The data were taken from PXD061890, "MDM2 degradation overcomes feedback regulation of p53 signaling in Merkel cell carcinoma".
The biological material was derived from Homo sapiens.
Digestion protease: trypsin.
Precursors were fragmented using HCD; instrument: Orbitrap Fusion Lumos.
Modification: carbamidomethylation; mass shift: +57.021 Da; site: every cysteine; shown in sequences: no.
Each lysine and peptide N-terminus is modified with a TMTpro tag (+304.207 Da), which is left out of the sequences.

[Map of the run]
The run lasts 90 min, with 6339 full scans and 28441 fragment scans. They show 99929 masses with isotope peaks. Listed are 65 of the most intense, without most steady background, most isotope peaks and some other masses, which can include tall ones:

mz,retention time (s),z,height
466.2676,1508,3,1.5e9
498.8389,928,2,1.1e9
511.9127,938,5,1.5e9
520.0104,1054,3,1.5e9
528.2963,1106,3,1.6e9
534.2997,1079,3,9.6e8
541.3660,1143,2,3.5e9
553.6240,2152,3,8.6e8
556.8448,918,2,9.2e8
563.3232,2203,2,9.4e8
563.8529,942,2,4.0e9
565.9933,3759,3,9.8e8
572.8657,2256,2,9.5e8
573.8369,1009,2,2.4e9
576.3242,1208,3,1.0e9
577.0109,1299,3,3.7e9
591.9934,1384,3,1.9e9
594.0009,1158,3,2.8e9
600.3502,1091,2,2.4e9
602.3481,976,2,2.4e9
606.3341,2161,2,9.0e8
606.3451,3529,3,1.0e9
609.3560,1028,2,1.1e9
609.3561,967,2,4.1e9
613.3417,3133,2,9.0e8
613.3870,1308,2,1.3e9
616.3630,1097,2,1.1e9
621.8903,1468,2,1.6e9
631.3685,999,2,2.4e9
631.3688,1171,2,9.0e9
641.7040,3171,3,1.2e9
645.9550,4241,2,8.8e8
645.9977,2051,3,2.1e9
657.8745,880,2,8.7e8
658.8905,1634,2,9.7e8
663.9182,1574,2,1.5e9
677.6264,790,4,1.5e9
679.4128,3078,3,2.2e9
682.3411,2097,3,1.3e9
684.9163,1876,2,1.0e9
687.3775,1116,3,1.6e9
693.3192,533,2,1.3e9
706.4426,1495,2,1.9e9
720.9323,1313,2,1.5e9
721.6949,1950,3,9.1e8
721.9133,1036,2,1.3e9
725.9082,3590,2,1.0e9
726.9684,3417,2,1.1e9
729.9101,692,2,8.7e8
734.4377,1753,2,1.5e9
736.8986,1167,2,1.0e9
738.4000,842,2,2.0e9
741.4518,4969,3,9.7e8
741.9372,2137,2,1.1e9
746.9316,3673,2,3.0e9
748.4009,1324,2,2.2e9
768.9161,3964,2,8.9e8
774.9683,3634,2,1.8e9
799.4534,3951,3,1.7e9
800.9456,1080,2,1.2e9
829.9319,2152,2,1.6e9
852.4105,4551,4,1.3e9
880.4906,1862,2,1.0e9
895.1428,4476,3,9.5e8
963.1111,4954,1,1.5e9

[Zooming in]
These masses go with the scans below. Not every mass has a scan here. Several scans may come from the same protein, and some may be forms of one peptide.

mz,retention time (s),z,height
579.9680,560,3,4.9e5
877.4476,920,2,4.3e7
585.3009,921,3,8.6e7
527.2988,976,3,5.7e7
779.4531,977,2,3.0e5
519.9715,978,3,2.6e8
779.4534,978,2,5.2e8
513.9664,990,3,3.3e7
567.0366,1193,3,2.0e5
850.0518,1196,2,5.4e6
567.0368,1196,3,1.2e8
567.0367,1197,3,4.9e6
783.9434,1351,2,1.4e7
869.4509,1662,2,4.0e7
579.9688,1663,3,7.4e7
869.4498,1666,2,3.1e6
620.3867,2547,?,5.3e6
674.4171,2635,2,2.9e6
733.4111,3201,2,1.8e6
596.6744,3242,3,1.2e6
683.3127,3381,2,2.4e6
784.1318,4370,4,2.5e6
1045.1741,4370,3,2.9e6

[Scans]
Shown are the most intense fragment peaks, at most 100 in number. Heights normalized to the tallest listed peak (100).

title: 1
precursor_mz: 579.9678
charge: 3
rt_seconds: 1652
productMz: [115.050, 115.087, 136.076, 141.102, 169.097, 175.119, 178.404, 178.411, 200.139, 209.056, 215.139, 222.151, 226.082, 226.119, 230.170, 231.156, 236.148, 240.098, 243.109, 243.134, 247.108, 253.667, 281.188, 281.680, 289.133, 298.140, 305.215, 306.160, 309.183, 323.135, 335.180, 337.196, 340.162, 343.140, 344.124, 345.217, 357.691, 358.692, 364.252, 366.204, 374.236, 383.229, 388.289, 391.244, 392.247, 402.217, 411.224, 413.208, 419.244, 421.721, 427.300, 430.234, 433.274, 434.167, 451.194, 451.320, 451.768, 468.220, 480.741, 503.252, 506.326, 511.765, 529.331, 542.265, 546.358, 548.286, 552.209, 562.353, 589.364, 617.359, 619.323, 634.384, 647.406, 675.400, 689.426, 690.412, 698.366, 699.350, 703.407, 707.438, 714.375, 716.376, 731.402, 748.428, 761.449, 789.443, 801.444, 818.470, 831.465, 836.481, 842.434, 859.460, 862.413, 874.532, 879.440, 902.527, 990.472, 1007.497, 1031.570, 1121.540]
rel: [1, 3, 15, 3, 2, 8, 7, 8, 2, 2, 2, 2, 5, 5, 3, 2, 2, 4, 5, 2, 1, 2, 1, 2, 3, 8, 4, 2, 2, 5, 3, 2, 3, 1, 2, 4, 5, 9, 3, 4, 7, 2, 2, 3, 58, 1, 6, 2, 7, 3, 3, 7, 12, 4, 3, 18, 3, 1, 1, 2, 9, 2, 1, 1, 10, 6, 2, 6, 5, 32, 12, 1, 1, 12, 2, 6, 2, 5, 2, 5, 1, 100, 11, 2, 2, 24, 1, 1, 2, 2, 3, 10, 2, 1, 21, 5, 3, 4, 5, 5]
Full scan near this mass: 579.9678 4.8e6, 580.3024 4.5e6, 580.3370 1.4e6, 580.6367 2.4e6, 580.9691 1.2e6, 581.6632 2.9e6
Proposed sequence: SPQNQYPAELMR
Chance of being right: 99%
Not ruled out: none close
Assignments: 175.119: y1 +R, 306.160: y2 +M, 419.244: y3 +L, 548.286: y4 +E, 619.323: y5 +A, 716.376: y6 +P, 358.692: y6^2+, 879.440: y7 +Y, 1007.497: y8 +Q, 1121.540: y9 +N, 392.247: b1 +S, 617.359: b3 +PQ, 731.402: b4 +N, 859.460: b5 +Q, 289.133: y2-17, 402.217: y3-17, 698.366: y6-18, 699.350: y6-17, 862.413: y7-17, 990.472: y8-17, 714.375: b4-17, 842.434: b5-17, 364.252: a1, 589.364: a3, 703.407: a4, 831.465: a5, 141.102: internal-PA-28, 169.097: internal-PA, 215.139: internal-EL-28, 226.119: internal-PQ, 243.109: internal-QN, 243.134: internal-EL, 298.140: internal-PAE, 340.162: internal-PQN, 411.224: internal-PAEL, 468.220: internal-PQNQ, 542.265: internal-PAELM, 136.076: imm Y, 305.215: intact tag

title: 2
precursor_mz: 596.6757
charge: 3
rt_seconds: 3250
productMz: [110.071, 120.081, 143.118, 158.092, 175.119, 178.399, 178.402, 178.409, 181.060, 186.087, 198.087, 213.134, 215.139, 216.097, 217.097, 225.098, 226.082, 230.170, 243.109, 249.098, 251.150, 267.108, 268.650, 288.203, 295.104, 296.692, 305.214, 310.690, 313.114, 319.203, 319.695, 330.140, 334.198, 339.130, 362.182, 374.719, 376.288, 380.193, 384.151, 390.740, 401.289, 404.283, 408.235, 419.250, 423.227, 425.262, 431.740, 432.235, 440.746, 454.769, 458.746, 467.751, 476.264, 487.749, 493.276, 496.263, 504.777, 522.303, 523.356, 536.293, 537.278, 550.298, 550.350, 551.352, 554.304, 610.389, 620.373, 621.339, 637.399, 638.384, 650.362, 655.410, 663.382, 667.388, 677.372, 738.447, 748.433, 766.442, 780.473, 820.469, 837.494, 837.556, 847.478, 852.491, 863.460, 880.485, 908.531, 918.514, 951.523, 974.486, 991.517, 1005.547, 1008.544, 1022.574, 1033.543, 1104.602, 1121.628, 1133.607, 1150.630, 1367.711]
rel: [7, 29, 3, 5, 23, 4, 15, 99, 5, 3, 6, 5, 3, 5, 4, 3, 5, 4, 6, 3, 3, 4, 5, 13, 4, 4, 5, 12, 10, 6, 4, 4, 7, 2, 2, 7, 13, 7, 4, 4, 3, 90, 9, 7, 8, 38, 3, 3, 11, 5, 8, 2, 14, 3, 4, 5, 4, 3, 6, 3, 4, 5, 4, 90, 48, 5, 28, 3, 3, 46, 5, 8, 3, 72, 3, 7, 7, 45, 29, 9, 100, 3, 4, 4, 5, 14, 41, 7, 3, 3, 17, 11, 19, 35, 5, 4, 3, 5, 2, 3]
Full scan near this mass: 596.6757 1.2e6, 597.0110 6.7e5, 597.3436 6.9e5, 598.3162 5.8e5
Proposed sequence: VFSQNAGLLEHLR
Chance of being right: 99%
Not ruled out: none close
Assignments: 175.119: y1 +R, 288.203: y2 +L, 425.262: y3 +H, 213.134: y3^2+, 554.304: y4 +E, 667.388: y5 +L, 334.198: y5^2+, 780.473: y6 +L, 390.740: y6^2+, 837.494: y7 +G, 419.250: y7^2+, 908.531: y8 +A, 454.769: y8^2+, 1022.574: y9 +N, 1150.630: y10 +Q, 404.283: b1 +V, 551.352: b2 +F, 638.384: b3 +S, 766.442: b4 +Q, 880.485: b5 +N, 951.523: b6 +A, 1008.544: b7 +G, 1121.628: b8 +L, 158.092: y1-17, 408.235: y3-17, 536.293: y4-18, 537.278: y4-17, 268.650: y4-18^2+, 650.362: y5-17, 820.469: y7-17, 1005.547: y9-17, 1133.607: y10-17, 1367.711: y12-17, 620.373: b3-18, 748.433: b4-18, 863.460: b5-17, 991.517: b7-17, 1104.602: b8-17, 376.288: a1, 523.356: a2, 610.389: a3, 738.447: a4, 852.491: a5, 186.087: internal-NA, 198.087: internal-SQ-18, 216.097: internal-SQ, 243.109: internal-QN, 249.098: internal-EH-18, 251.150: internal-HL, 267.108: internal-EH, 330.140: internal-SQN, 362.182: internal-LEH-18, 380.193: internal-LEH, 493.276: internal-LLEH, 110.071: imm H, 120.081: imm F, 305.214: intact tag

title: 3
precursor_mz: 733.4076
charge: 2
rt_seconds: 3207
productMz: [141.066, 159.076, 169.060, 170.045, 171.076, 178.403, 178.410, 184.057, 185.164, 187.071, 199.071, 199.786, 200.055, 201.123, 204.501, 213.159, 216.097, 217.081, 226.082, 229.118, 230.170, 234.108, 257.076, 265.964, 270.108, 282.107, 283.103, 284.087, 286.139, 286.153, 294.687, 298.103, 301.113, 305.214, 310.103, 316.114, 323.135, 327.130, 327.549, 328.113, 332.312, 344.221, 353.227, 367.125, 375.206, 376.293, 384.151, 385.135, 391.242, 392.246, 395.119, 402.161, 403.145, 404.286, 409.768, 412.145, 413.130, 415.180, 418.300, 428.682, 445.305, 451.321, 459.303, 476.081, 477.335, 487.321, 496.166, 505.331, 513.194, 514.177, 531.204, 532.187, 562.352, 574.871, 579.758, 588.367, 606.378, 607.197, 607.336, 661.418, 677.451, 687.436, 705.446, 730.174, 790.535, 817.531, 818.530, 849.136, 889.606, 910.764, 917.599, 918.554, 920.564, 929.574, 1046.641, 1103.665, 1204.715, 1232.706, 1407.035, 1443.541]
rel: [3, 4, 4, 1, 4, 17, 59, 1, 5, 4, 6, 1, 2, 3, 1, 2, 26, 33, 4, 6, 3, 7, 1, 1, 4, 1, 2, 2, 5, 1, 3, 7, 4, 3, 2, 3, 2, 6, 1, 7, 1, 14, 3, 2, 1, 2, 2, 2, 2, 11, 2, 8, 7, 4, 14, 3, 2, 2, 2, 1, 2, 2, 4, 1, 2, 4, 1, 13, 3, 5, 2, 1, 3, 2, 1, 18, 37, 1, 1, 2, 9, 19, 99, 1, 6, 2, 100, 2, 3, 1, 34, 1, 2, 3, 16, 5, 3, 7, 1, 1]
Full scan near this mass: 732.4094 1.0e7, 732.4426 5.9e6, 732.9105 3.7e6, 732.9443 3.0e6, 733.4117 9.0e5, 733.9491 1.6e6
Proposed sequence: SITVLVEGENT
Chance of being right: 99%
Not ruled out: none close
Assignments: 234.108: y2 +NT, 392.246: b1 +S, 505.331: b2 +I, 606.378: b3 +T, 705.446: b4 +V, 818.530: b5 +L, 917.599: b6 +V, 1046.641: b7 +E, 1103.665: b8 +G, 1232.706: b9 +E, 216.097: y2-18, 217.081: y2-17, 402.161: y4-18, 403.145: y4-17, 531.204: y5-18, 532.187: y5-17, 487.321: b2-18, 588.367: b3-18, 687.436: b4-18, 477.335: a2, 677.451: a4, 790.535: a5, 889.606: a6, 1204.715: a9, 159.076: internal-EG-28, 169.060: internal-EG-18, 185.164: internal-VL-28, 187.071: internal-EG, 201.123: internal-TV, 213.159: internal-VL, 229.118: internal-VE, 283.103: internal-GEN-18, 286.139: internal-VEG, 298.103: internal-EGE-18, 301.113: internal-GEN, 316.114: internal-EGE, 415.180: internal-VEGE, 305.214: intact tag

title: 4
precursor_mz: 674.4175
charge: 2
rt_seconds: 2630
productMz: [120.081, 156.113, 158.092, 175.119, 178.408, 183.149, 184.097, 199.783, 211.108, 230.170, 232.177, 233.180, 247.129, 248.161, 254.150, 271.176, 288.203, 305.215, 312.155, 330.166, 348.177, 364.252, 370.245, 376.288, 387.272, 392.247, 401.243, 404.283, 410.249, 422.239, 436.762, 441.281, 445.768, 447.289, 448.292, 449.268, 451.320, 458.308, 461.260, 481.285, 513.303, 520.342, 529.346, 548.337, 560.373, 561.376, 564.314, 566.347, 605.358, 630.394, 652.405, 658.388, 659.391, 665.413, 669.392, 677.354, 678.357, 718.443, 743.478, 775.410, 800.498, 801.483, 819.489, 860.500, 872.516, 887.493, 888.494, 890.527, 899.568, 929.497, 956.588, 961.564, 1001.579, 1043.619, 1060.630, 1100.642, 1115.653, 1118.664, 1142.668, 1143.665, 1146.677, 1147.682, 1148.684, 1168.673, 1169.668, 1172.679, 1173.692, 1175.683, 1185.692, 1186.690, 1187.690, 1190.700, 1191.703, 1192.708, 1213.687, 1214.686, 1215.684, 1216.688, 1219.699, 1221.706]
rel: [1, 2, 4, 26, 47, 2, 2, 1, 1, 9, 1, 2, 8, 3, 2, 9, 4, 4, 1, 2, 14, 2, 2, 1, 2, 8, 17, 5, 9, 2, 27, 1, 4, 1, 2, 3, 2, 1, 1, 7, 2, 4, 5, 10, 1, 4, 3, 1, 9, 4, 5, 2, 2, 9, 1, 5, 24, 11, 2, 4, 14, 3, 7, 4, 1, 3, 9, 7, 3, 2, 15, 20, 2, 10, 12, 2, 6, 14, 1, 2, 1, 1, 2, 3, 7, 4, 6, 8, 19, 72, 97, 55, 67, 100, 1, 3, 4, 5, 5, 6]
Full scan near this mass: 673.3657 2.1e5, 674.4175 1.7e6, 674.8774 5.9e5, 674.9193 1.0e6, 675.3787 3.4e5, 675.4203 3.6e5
Proposed sequence: SGVGLTAAVLR
Chance of being right: 99%
Not ruled out: none close
Assignments: 175.119: y1 +R, 288.203: y2 +L, 387.272: y3 +V, 458.308: y4 +A, 529.346: y5 +A, 630.394: y6 +T, 743.478: y7 +L, 800.498: y8 +G, 899.568: y9 +V, 956.588: y10 +G, 392.247: b1 +S, 449.268: b2 +G, 548.337: b3 +V, 605.358: b4 +G, 718.443: b5 +L, 819.489: b6 +T, 890.527: b7 +A, 961.564: b8 +A, 1060.630: b9 +V, 158.092: y1-17, 271.176: y2-17, 370.245: y3-17, 441.281: y4-17, 801.483: b6-18, 872.516: b7-18, 364.252: a1, 520.342: a3, 665.413: precursor-18^2+, 305.215: intact tag

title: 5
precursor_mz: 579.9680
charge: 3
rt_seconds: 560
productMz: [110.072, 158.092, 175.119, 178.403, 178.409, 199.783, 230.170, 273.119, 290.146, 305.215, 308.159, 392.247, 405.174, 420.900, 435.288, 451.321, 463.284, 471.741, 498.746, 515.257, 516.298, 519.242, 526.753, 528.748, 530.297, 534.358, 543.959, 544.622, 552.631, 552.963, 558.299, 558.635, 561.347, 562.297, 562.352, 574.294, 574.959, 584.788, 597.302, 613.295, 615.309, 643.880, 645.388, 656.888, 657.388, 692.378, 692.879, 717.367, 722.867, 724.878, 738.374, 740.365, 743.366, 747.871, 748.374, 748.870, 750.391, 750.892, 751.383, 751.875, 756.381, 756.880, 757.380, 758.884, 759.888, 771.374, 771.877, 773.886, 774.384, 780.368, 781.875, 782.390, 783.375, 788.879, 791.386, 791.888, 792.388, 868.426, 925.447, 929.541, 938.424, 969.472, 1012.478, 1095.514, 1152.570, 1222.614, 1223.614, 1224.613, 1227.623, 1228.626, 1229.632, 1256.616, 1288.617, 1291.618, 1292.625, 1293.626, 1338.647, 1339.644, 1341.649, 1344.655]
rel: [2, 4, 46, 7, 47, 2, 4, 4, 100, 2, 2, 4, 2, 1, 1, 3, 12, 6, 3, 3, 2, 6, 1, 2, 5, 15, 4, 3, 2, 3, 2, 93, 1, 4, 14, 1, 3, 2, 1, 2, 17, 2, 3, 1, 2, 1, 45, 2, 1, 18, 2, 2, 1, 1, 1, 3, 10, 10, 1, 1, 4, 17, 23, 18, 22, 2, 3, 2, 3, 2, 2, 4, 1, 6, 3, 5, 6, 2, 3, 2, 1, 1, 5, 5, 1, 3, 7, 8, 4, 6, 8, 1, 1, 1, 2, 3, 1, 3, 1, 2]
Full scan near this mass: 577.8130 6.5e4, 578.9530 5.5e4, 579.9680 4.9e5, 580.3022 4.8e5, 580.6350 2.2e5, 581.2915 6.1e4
Proposed sequence: SAVM[Oxidation]SGNRPLDDR
Chance of being right: 99%
Not ruled out: none close
Assignments: 175.119: y1 +R, 290.146: y2 +D, 405.174: y3 +D, 615.309: y5 +PL, 308.159: y5^2+, 471.741: y8^2+ +GNR, 515.257: y9^2+ +S, 392.247: b1 +S, 463.284: b2 +A, 562.352: b3 +V, 562.297: b8^2+, 724.878: b11^2+ +PLD, 782.390: b12^2+ +D, 158.092: y1-17, 273.119: y2-17, 597.302: y5-18, 868.426: y7-17, 925.447: y8-17, 1012.478: y9-17, 645.388: b4-64, 435.288: a2, 534.358: a3, 558.635: precursor-64^3+, 574.294: precursor-17^3+, 305.215: intact tag

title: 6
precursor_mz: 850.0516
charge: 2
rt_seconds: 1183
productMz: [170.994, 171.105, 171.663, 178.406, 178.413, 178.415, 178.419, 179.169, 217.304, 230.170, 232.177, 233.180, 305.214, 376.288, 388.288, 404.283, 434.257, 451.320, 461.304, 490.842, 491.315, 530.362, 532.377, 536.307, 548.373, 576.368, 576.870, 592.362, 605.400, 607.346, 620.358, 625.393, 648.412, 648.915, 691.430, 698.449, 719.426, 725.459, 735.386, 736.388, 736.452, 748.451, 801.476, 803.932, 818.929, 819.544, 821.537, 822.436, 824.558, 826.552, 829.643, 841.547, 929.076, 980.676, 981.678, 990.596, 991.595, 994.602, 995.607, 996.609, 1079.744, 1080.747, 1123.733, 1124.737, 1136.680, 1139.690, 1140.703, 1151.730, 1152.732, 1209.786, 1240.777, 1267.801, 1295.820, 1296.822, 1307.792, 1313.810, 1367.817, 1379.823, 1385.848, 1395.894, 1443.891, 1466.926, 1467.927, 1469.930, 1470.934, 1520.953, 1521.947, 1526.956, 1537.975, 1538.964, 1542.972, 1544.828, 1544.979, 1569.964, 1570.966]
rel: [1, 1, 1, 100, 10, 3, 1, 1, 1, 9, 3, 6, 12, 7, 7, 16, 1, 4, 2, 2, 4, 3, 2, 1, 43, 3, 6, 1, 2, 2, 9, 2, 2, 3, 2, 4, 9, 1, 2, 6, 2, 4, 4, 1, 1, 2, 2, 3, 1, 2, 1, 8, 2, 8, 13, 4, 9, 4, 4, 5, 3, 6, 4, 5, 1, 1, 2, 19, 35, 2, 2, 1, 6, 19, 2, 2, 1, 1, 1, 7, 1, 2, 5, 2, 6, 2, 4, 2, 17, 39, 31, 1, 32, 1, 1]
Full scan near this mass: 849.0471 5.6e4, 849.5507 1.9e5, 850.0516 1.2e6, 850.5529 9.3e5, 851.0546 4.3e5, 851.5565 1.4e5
Proposed sequence: VSEVKPK
Chance of being right: 99%
Not ruled out: none close
Assignments: 451.320: y1 +K, 548.373: y2 +P, 980.676: y3 +K, 1079.744: y4 +V, 1295.820: y6 +SE, 648.412: y6^2+, 404.283: b1 +V, 491.315: b2 +S, 620.358: b3 +E, 719.426: b4 +V, 1151.730: b5 +K, 576.368: b5^2+, 530.362: y2-18, 376.288: a1, 592.362: a3, 691.430: a4, 1123.733: a5, 748.451: internal-SEVK, 305.214: intact tag, 1124.737: a5 iso1

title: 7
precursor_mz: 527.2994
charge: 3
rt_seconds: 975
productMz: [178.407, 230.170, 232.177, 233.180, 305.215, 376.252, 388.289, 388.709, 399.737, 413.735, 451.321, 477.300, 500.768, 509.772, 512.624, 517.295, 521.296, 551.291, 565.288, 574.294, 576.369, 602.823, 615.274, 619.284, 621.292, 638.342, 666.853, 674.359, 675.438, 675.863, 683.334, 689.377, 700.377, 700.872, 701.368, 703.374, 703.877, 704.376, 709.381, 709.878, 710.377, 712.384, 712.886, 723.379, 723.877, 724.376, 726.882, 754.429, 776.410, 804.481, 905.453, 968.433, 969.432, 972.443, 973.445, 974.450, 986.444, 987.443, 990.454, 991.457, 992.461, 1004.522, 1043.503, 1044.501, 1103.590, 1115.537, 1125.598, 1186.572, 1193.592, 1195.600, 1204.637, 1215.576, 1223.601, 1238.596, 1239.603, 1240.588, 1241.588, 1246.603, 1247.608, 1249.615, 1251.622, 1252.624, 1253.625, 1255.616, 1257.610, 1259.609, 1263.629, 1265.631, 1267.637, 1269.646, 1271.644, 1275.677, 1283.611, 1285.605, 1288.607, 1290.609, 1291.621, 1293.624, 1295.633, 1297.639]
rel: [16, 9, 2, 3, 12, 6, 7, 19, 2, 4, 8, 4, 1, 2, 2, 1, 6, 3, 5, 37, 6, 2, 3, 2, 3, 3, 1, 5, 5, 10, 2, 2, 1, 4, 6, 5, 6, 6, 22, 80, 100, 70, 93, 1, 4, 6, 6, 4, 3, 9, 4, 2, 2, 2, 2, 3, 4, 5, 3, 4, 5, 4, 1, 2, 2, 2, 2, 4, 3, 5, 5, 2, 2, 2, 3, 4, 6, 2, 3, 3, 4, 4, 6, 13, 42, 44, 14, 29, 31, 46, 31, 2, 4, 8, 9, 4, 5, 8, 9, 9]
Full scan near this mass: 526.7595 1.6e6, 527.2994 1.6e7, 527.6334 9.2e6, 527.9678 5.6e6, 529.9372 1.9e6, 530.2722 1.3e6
Proposed sequence: unassigned

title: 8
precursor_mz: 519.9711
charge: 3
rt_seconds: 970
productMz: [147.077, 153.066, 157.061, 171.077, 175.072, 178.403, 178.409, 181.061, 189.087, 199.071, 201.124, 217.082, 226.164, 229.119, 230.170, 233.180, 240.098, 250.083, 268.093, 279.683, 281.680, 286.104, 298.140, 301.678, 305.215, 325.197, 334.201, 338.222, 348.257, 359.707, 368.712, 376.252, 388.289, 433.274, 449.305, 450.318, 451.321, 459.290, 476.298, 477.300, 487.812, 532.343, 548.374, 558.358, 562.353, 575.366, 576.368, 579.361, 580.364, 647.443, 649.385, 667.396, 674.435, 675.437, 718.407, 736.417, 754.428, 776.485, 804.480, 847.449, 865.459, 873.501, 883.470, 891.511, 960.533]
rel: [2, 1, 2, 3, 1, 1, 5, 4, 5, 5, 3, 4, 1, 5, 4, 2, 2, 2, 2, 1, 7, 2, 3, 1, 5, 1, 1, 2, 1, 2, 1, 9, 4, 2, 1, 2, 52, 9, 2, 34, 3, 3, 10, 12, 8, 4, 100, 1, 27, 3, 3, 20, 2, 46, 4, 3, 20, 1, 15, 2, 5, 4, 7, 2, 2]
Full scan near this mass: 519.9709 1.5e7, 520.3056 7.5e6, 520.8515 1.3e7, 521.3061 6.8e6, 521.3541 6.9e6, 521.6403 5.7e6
Proposed sequence: ATVVESSEK
Chance of being right: 99%
Not ruled out: none close
Assignments: 451.321: y1 +K, 226.164: y1^2+, 580.364: y2 +E, 667.396: y3 +S, 334.201: y3^2+, 754.428: y4 +S, 883.470: y5 +E, 376.252: b1 +A, 477.300: b2 +T, 576.368: b3 +V, 675.437: b4 +V, 804.480: b5 +E, 891.511: b6 +S, 562.353: y2-18, 281.680: y2-18^2+, 649.385: y3-18, 325.197: y3-18^2+, 736.417: y4-18, 368.712: y4-18^2+, 865.459: y5-18, 459.290: b2-18, 558.358: b3-18, 873.501: b6-18, 960.533: b7-18, 348.257: a1, 449.305: a2, 548.374: a3, 647.443: a4, 776.485: a5, 147.077: internal-SS-28, 157.061: internal-SS-18, 175.072: internal-SS, 189.087: internal-ES-28, 199.071: internal-ES-18, 201.124: internal-TV, 217.082: internal-ES, 229.119: internal-VE, 305.215: intact tag

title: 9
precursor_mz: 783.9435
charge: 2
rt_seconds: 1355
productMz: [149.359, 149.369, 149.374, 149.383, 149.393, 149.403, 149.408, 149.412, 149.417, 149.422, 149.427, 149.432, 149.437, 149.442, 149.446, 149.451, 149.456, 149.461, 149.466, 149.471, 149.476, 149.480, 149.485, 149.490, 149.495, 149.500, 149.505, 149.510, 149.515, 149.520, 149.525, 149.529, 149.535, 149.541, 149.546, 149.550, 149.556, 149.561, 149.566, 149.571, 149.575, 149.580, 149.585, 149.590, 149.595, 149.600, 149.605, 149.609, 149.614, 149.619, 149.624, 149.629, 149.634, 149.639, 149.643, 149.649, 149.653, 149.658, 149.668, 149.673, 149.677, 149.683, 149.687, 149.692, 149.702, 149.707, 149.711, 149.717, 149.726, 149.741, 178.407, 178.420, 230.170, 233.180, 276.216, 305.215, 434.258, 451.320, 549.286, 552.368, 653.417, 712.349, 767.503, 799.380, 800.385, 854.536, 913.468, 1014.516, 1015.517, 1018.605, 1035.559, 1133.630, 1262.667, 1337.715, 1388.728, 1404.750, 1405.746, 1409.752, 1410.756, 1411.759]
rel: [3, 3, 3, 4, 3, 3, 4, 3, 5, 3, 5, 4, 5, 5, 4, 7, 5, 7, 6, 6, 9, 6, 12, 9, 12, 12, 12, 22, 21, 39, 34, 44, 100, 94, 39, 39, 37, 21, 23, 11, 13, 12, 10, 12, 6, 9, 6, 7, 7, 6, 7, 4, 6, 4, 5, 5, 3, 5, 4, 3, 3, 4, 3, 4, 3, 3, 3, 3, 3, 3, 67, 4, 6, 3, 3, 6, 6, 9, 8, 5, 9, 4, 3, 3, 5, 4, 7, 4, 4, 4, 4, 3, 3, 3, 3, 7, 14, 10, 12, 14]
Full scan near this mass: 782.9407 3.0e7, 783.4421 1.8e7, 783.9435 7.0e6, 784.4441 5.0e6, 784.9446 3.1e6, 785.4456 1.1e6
Proposed sequence: no confident match

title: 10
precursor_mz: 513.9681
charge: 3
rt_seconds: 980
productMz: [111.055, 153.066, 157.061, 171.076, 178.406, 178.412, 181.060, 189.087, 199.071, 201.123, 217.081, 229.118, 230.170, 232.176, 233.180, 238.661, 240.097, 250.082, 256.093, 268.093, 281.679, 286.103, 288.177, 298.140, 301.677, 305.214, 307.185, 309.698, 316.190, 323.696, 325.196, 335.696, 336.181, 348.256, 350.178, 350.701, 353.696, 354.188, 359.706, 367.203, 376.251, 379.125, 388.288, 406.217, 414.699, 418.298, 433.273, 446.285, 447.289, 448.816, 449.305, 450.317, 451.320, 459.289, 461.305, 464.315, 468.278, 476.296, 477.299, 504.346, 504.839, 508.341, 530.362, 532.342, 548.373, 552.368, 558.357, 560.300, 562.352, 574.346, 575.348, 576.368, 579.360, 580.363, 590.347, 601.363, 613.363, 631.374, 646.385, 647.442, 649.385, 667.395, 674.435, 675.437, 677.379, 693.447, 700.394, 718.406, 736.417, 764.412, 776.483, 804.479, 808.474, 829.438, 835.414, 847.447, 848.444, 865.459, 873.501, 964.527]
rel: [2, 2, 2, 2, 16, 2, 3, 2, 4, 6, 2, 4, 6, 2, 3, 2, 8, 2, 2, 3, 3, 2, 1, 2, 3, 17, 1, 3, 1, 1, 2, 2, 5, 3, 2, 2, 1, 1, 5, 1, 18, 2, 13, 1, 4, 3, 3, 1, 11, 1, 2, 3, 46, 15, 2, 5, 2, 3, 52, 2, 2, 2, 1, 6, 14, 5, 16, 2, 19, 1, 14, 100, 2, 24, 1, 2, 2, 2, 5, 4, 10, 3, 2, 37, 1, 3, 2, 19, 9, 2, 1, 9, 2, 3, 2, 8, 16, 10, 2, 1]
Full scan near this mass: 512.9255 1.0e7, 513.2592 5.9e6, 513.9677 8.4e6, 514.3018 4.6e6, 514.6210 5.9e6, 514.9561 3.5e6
Proposed sequence: no peptide assigned

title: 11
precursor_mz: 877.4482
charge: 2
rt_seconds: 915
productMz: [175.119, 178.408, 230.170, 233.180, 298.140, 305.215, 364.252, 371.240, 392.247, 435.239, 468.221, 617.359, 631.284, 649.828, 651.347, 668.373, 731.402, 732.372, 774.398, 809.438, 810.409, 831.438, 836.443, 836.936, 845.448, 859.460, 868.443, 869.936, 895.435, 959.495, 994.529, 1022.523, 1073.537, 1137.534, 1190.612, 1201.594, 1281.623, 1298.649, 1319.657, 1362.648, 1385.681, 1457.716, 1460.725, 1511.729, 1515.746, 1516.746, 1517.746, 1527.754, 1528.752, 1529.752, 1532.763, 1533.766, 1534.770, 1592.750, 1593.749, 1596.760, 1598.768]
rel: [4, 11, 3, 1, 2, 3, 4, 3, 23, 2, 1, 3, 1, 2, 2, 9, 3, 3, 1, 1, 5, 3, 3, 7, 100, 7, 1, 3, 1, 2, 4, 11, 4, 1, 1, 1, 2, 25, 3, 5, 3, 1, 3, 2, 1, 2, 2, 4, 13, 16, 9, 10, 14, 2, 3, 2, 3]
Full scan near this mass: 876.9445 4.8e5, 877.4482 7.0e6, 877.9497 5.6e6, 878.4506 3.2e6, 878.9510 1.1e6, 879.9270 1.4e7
Against scan 1, the neutral mass is about 16.00 Da heavier. The peaks in common include scan 1's b1, b3, b4, b5 and y1. Shifted by that mass: that scan's y3 to 435.239, y6 to 732.372, y7 to 895.435, y9 to 1137.534.
Proposed sequence: SPQNQYPAELM[Oxidation]R
Chance of being right: 99%
Not ruled out: none close
Assignments: 175.119: y1 +R, 435.239: y3 +LM[Oxidation], 732.372: y6 +PAE, 895.435: y7 +Y, 1137.534: y9 +NQ, 1362.648: y11 +PQ, 392.247: b1 +S, 617.359: b3 +PQ, 731.402: b4 +N, 859.460: b5 +Q, 1022.523: b6 +Y, 1190.612: b8 +PA, 1319.657: b9 +E, 371.240: y3-64, 668.373: y6-64, 831.438: y7-64, 959.495: y8-64, 1073.537: y9-64, 1201.594: y10-64, 1298.649: y11-64, 364.252: a1, 994.529: a6, 845.448: precursor-64^2+, 868.443: precursor-18^2+, 298.140: internal-PAE, 468.221: internal-PQNQ, 631.284: internal-PQNQY, 305.215: intact tag

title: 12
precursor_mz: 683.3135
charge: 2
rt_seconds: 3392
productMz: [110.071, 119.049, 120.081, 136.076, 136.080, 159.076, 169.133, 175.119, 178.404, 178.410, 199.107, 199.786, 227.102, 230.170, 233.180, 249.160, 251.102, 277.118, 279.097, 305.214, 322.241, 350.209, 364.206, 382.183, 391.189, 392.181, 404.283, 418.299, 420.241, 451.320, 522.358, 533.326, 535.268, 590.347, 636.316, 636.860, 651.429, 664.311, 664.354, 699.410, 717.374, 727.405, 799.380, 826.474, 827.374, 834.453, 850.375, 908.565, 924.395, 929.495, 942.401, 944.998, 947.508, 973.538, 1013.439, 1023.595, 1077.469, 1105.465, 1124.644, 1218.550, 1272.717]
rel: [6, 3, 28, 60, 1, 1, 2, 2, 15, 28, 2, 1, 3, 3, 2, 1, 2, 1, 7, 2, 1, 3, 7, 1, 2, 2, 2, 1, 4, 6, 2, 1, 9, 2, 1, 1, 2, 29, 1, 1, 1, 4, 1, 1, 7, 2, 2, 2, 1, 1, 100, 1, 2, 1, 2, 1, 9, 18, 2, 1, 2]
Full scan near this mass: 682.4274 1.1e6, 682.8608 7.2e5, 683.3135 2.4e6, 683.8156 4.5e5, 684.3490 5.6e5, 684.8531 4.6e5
Proposed sequence: unknown

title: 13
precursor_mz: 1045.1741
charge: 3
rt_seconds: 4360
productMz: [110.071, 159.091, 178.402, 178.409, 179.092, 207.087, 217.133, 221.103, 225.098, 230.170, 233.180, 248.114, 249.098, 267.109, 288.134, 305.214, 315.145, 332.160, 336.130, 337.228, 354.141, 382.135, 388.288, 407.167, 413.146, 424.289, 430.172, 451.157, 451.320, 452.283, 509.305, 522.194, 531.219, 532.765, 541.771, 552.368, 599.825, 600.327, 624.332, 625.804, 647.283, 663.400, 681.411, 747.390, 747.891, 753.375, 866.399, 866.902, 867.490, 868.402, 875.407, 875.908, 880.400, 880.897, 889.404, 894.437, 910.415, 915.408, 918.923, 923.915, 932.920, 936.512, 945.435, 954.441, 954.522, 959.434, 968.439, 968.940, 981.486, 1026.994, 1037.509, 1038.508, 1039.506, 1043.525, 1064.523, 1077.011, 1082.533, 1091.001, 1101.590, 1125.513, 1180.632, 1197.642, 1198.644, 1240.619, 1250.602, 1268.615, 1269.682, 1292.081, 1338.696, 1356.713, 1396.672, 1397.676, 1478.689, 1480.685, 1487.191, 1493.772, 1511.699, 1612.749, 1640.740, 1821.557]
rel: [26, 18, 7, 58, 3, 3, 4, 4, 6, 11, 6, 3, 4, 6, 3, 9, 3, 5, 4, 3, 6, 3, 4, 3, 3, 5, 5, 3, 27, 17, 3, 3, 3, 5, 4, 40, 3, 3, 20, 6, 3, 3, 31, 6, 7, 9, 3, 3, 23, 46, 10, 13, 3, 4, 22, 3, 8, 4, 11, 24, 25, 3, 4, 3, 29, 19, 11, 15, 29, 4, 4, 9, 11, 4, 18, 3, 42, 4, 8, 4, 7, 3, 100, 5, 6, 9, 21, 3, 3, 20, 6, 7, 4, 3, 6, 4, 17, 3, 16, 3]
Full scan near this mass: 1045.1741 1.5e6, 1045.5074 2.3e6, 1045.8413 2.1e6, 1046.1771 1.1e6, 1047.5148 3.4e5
Proposed sequence: FGDEDLTWQDEHSAPFSWETK
Chance of being right: 99%
Not ruled out: none close
Assignments: 451.320: y1 +K, 552.368: y2 +T, 681.411: y3 +E, 867.490: y4 +W, 954.522: y5 +S, 1101.590: y6 +F, 1198.644: y7 +P, 599.825: y7^2+, 1269.682: y8 +A, 1356.713: y9 +S, 1493.772: y10 +H, 747.390: y10^2+, 1077.011: y15^2+, 452.283: b1 +F, 509.305: b2 +G, 624.332: b3 +D, 753.375: b4 +E, 868.402: b5 +D, 981.486: b6 +L, 1082.533: b7 +T, 1268.615: b8 +W, 1396.672: b9 +Q, 1511.699: b10 +D, 1640.740: b11 +E, 889.404: b12^2+ +H, 932.920: b13^2+ +S, 968.439: b14^2+ +A, 663.400: y3-18, 936.512: y5-18, 1180.632: y7-18, 1338.696: y9-18, 1064.523: b7-18, 1250.602: b8-18, 880.400: b12-18^2+, 880.897: b12-17^2+, 923.915: b13-18^2+, 959.434: b14-18^2+, 1125.513: b17-17^2+, 424.289: a1, 1240.619: a8, 1612.749: a11, 1039.506: precursor-17^3+, 207.087: internal-HS-18, 225.098: internal-HS, 249.098: internal-EH-18, 267.109: internal-EH, 288.134: internal-TW, 315.145: internal-WQ, 332.160: internal-PFS, 336.130: internal-EHS-18, 354.141: internal-EHS, 382.135: internal-DEH, 430.172: internal-WQD, 531.219: internal-TWQD, 647.283: internal-PFSWE, 110.071: imm H, 159.091: imm W, 305.214: intact tag, 600.327: y7^2+ iso1, 747.891: y10^2+ iso1, 968.940: b14^2+ iso1, 1397.676: b9 iso1

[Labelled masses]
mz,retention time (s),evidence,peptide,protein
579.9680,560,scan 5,SAVM[Oxidation]SGNRPLDDR,C1orf198
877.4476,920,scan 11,SPQNQYPAELM[Oxidation]R,MCM7
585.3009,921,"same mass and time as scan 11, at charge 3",SPQNQYPAELM[Oxidation]R,MCM7
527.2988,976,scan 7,unlabelled,-
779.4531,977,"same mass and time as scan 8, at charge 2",ATVVESSEK,YWHAG
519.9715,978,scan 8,ATVVESSEK,YWHAG
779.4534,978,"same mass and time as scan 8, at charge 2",ATVVESSEK,YWHAG
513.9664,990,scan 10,unlabelled,-
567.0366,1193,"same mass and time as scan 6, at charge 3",VSEVKPK,MCM7
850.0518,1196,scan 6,VSEVKPK,MCM7
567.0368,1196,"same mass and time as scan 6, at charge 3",VSEVKPK,MCM7
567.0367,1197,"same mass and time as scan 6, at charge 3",VSEVKPK,MCM7
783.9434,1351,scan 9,unlabelled,-
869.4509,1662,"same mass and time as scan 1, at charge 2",SPQNQYPAELMR,MCM7
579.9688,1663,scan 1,SPQNQYPAELMR,MCM7
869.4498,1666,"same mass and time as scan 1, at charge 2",SPQNQYPAELMR,MCM7
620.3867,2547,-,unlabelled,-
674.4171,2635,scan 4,SGVGLTAAVLR,MCM7
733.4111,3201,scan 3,SITVLVEGENT,MCM7
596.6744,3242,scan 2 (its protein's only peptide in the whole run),VFSQNAGLLEHLR,ZSCAN26 (rests on one peptide)
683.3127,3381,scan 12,unlabelled,-
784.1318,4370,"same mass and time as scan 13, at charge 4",FGDEDLTWQDEHSAPFSWETK,C1orf198
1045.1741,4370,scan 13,FGDEDLTWQDEHSAPFSWETK,C1orf198

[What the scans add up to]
- Scans 1, 3, 4, 6 and 11: 4 peptides of DNA replication licensing factor MCM7 (MCM7, P33993). These scans cover residues 121-132, 170-176, 252-262 and 410-420 of its 719 residues.
- Scans 5 and 13: 2 peptides of Uncharacterized protein C1orf198 (C1orf198, Q9H425). These scans cover residues 13-25 and 108-128 of its 327 residues.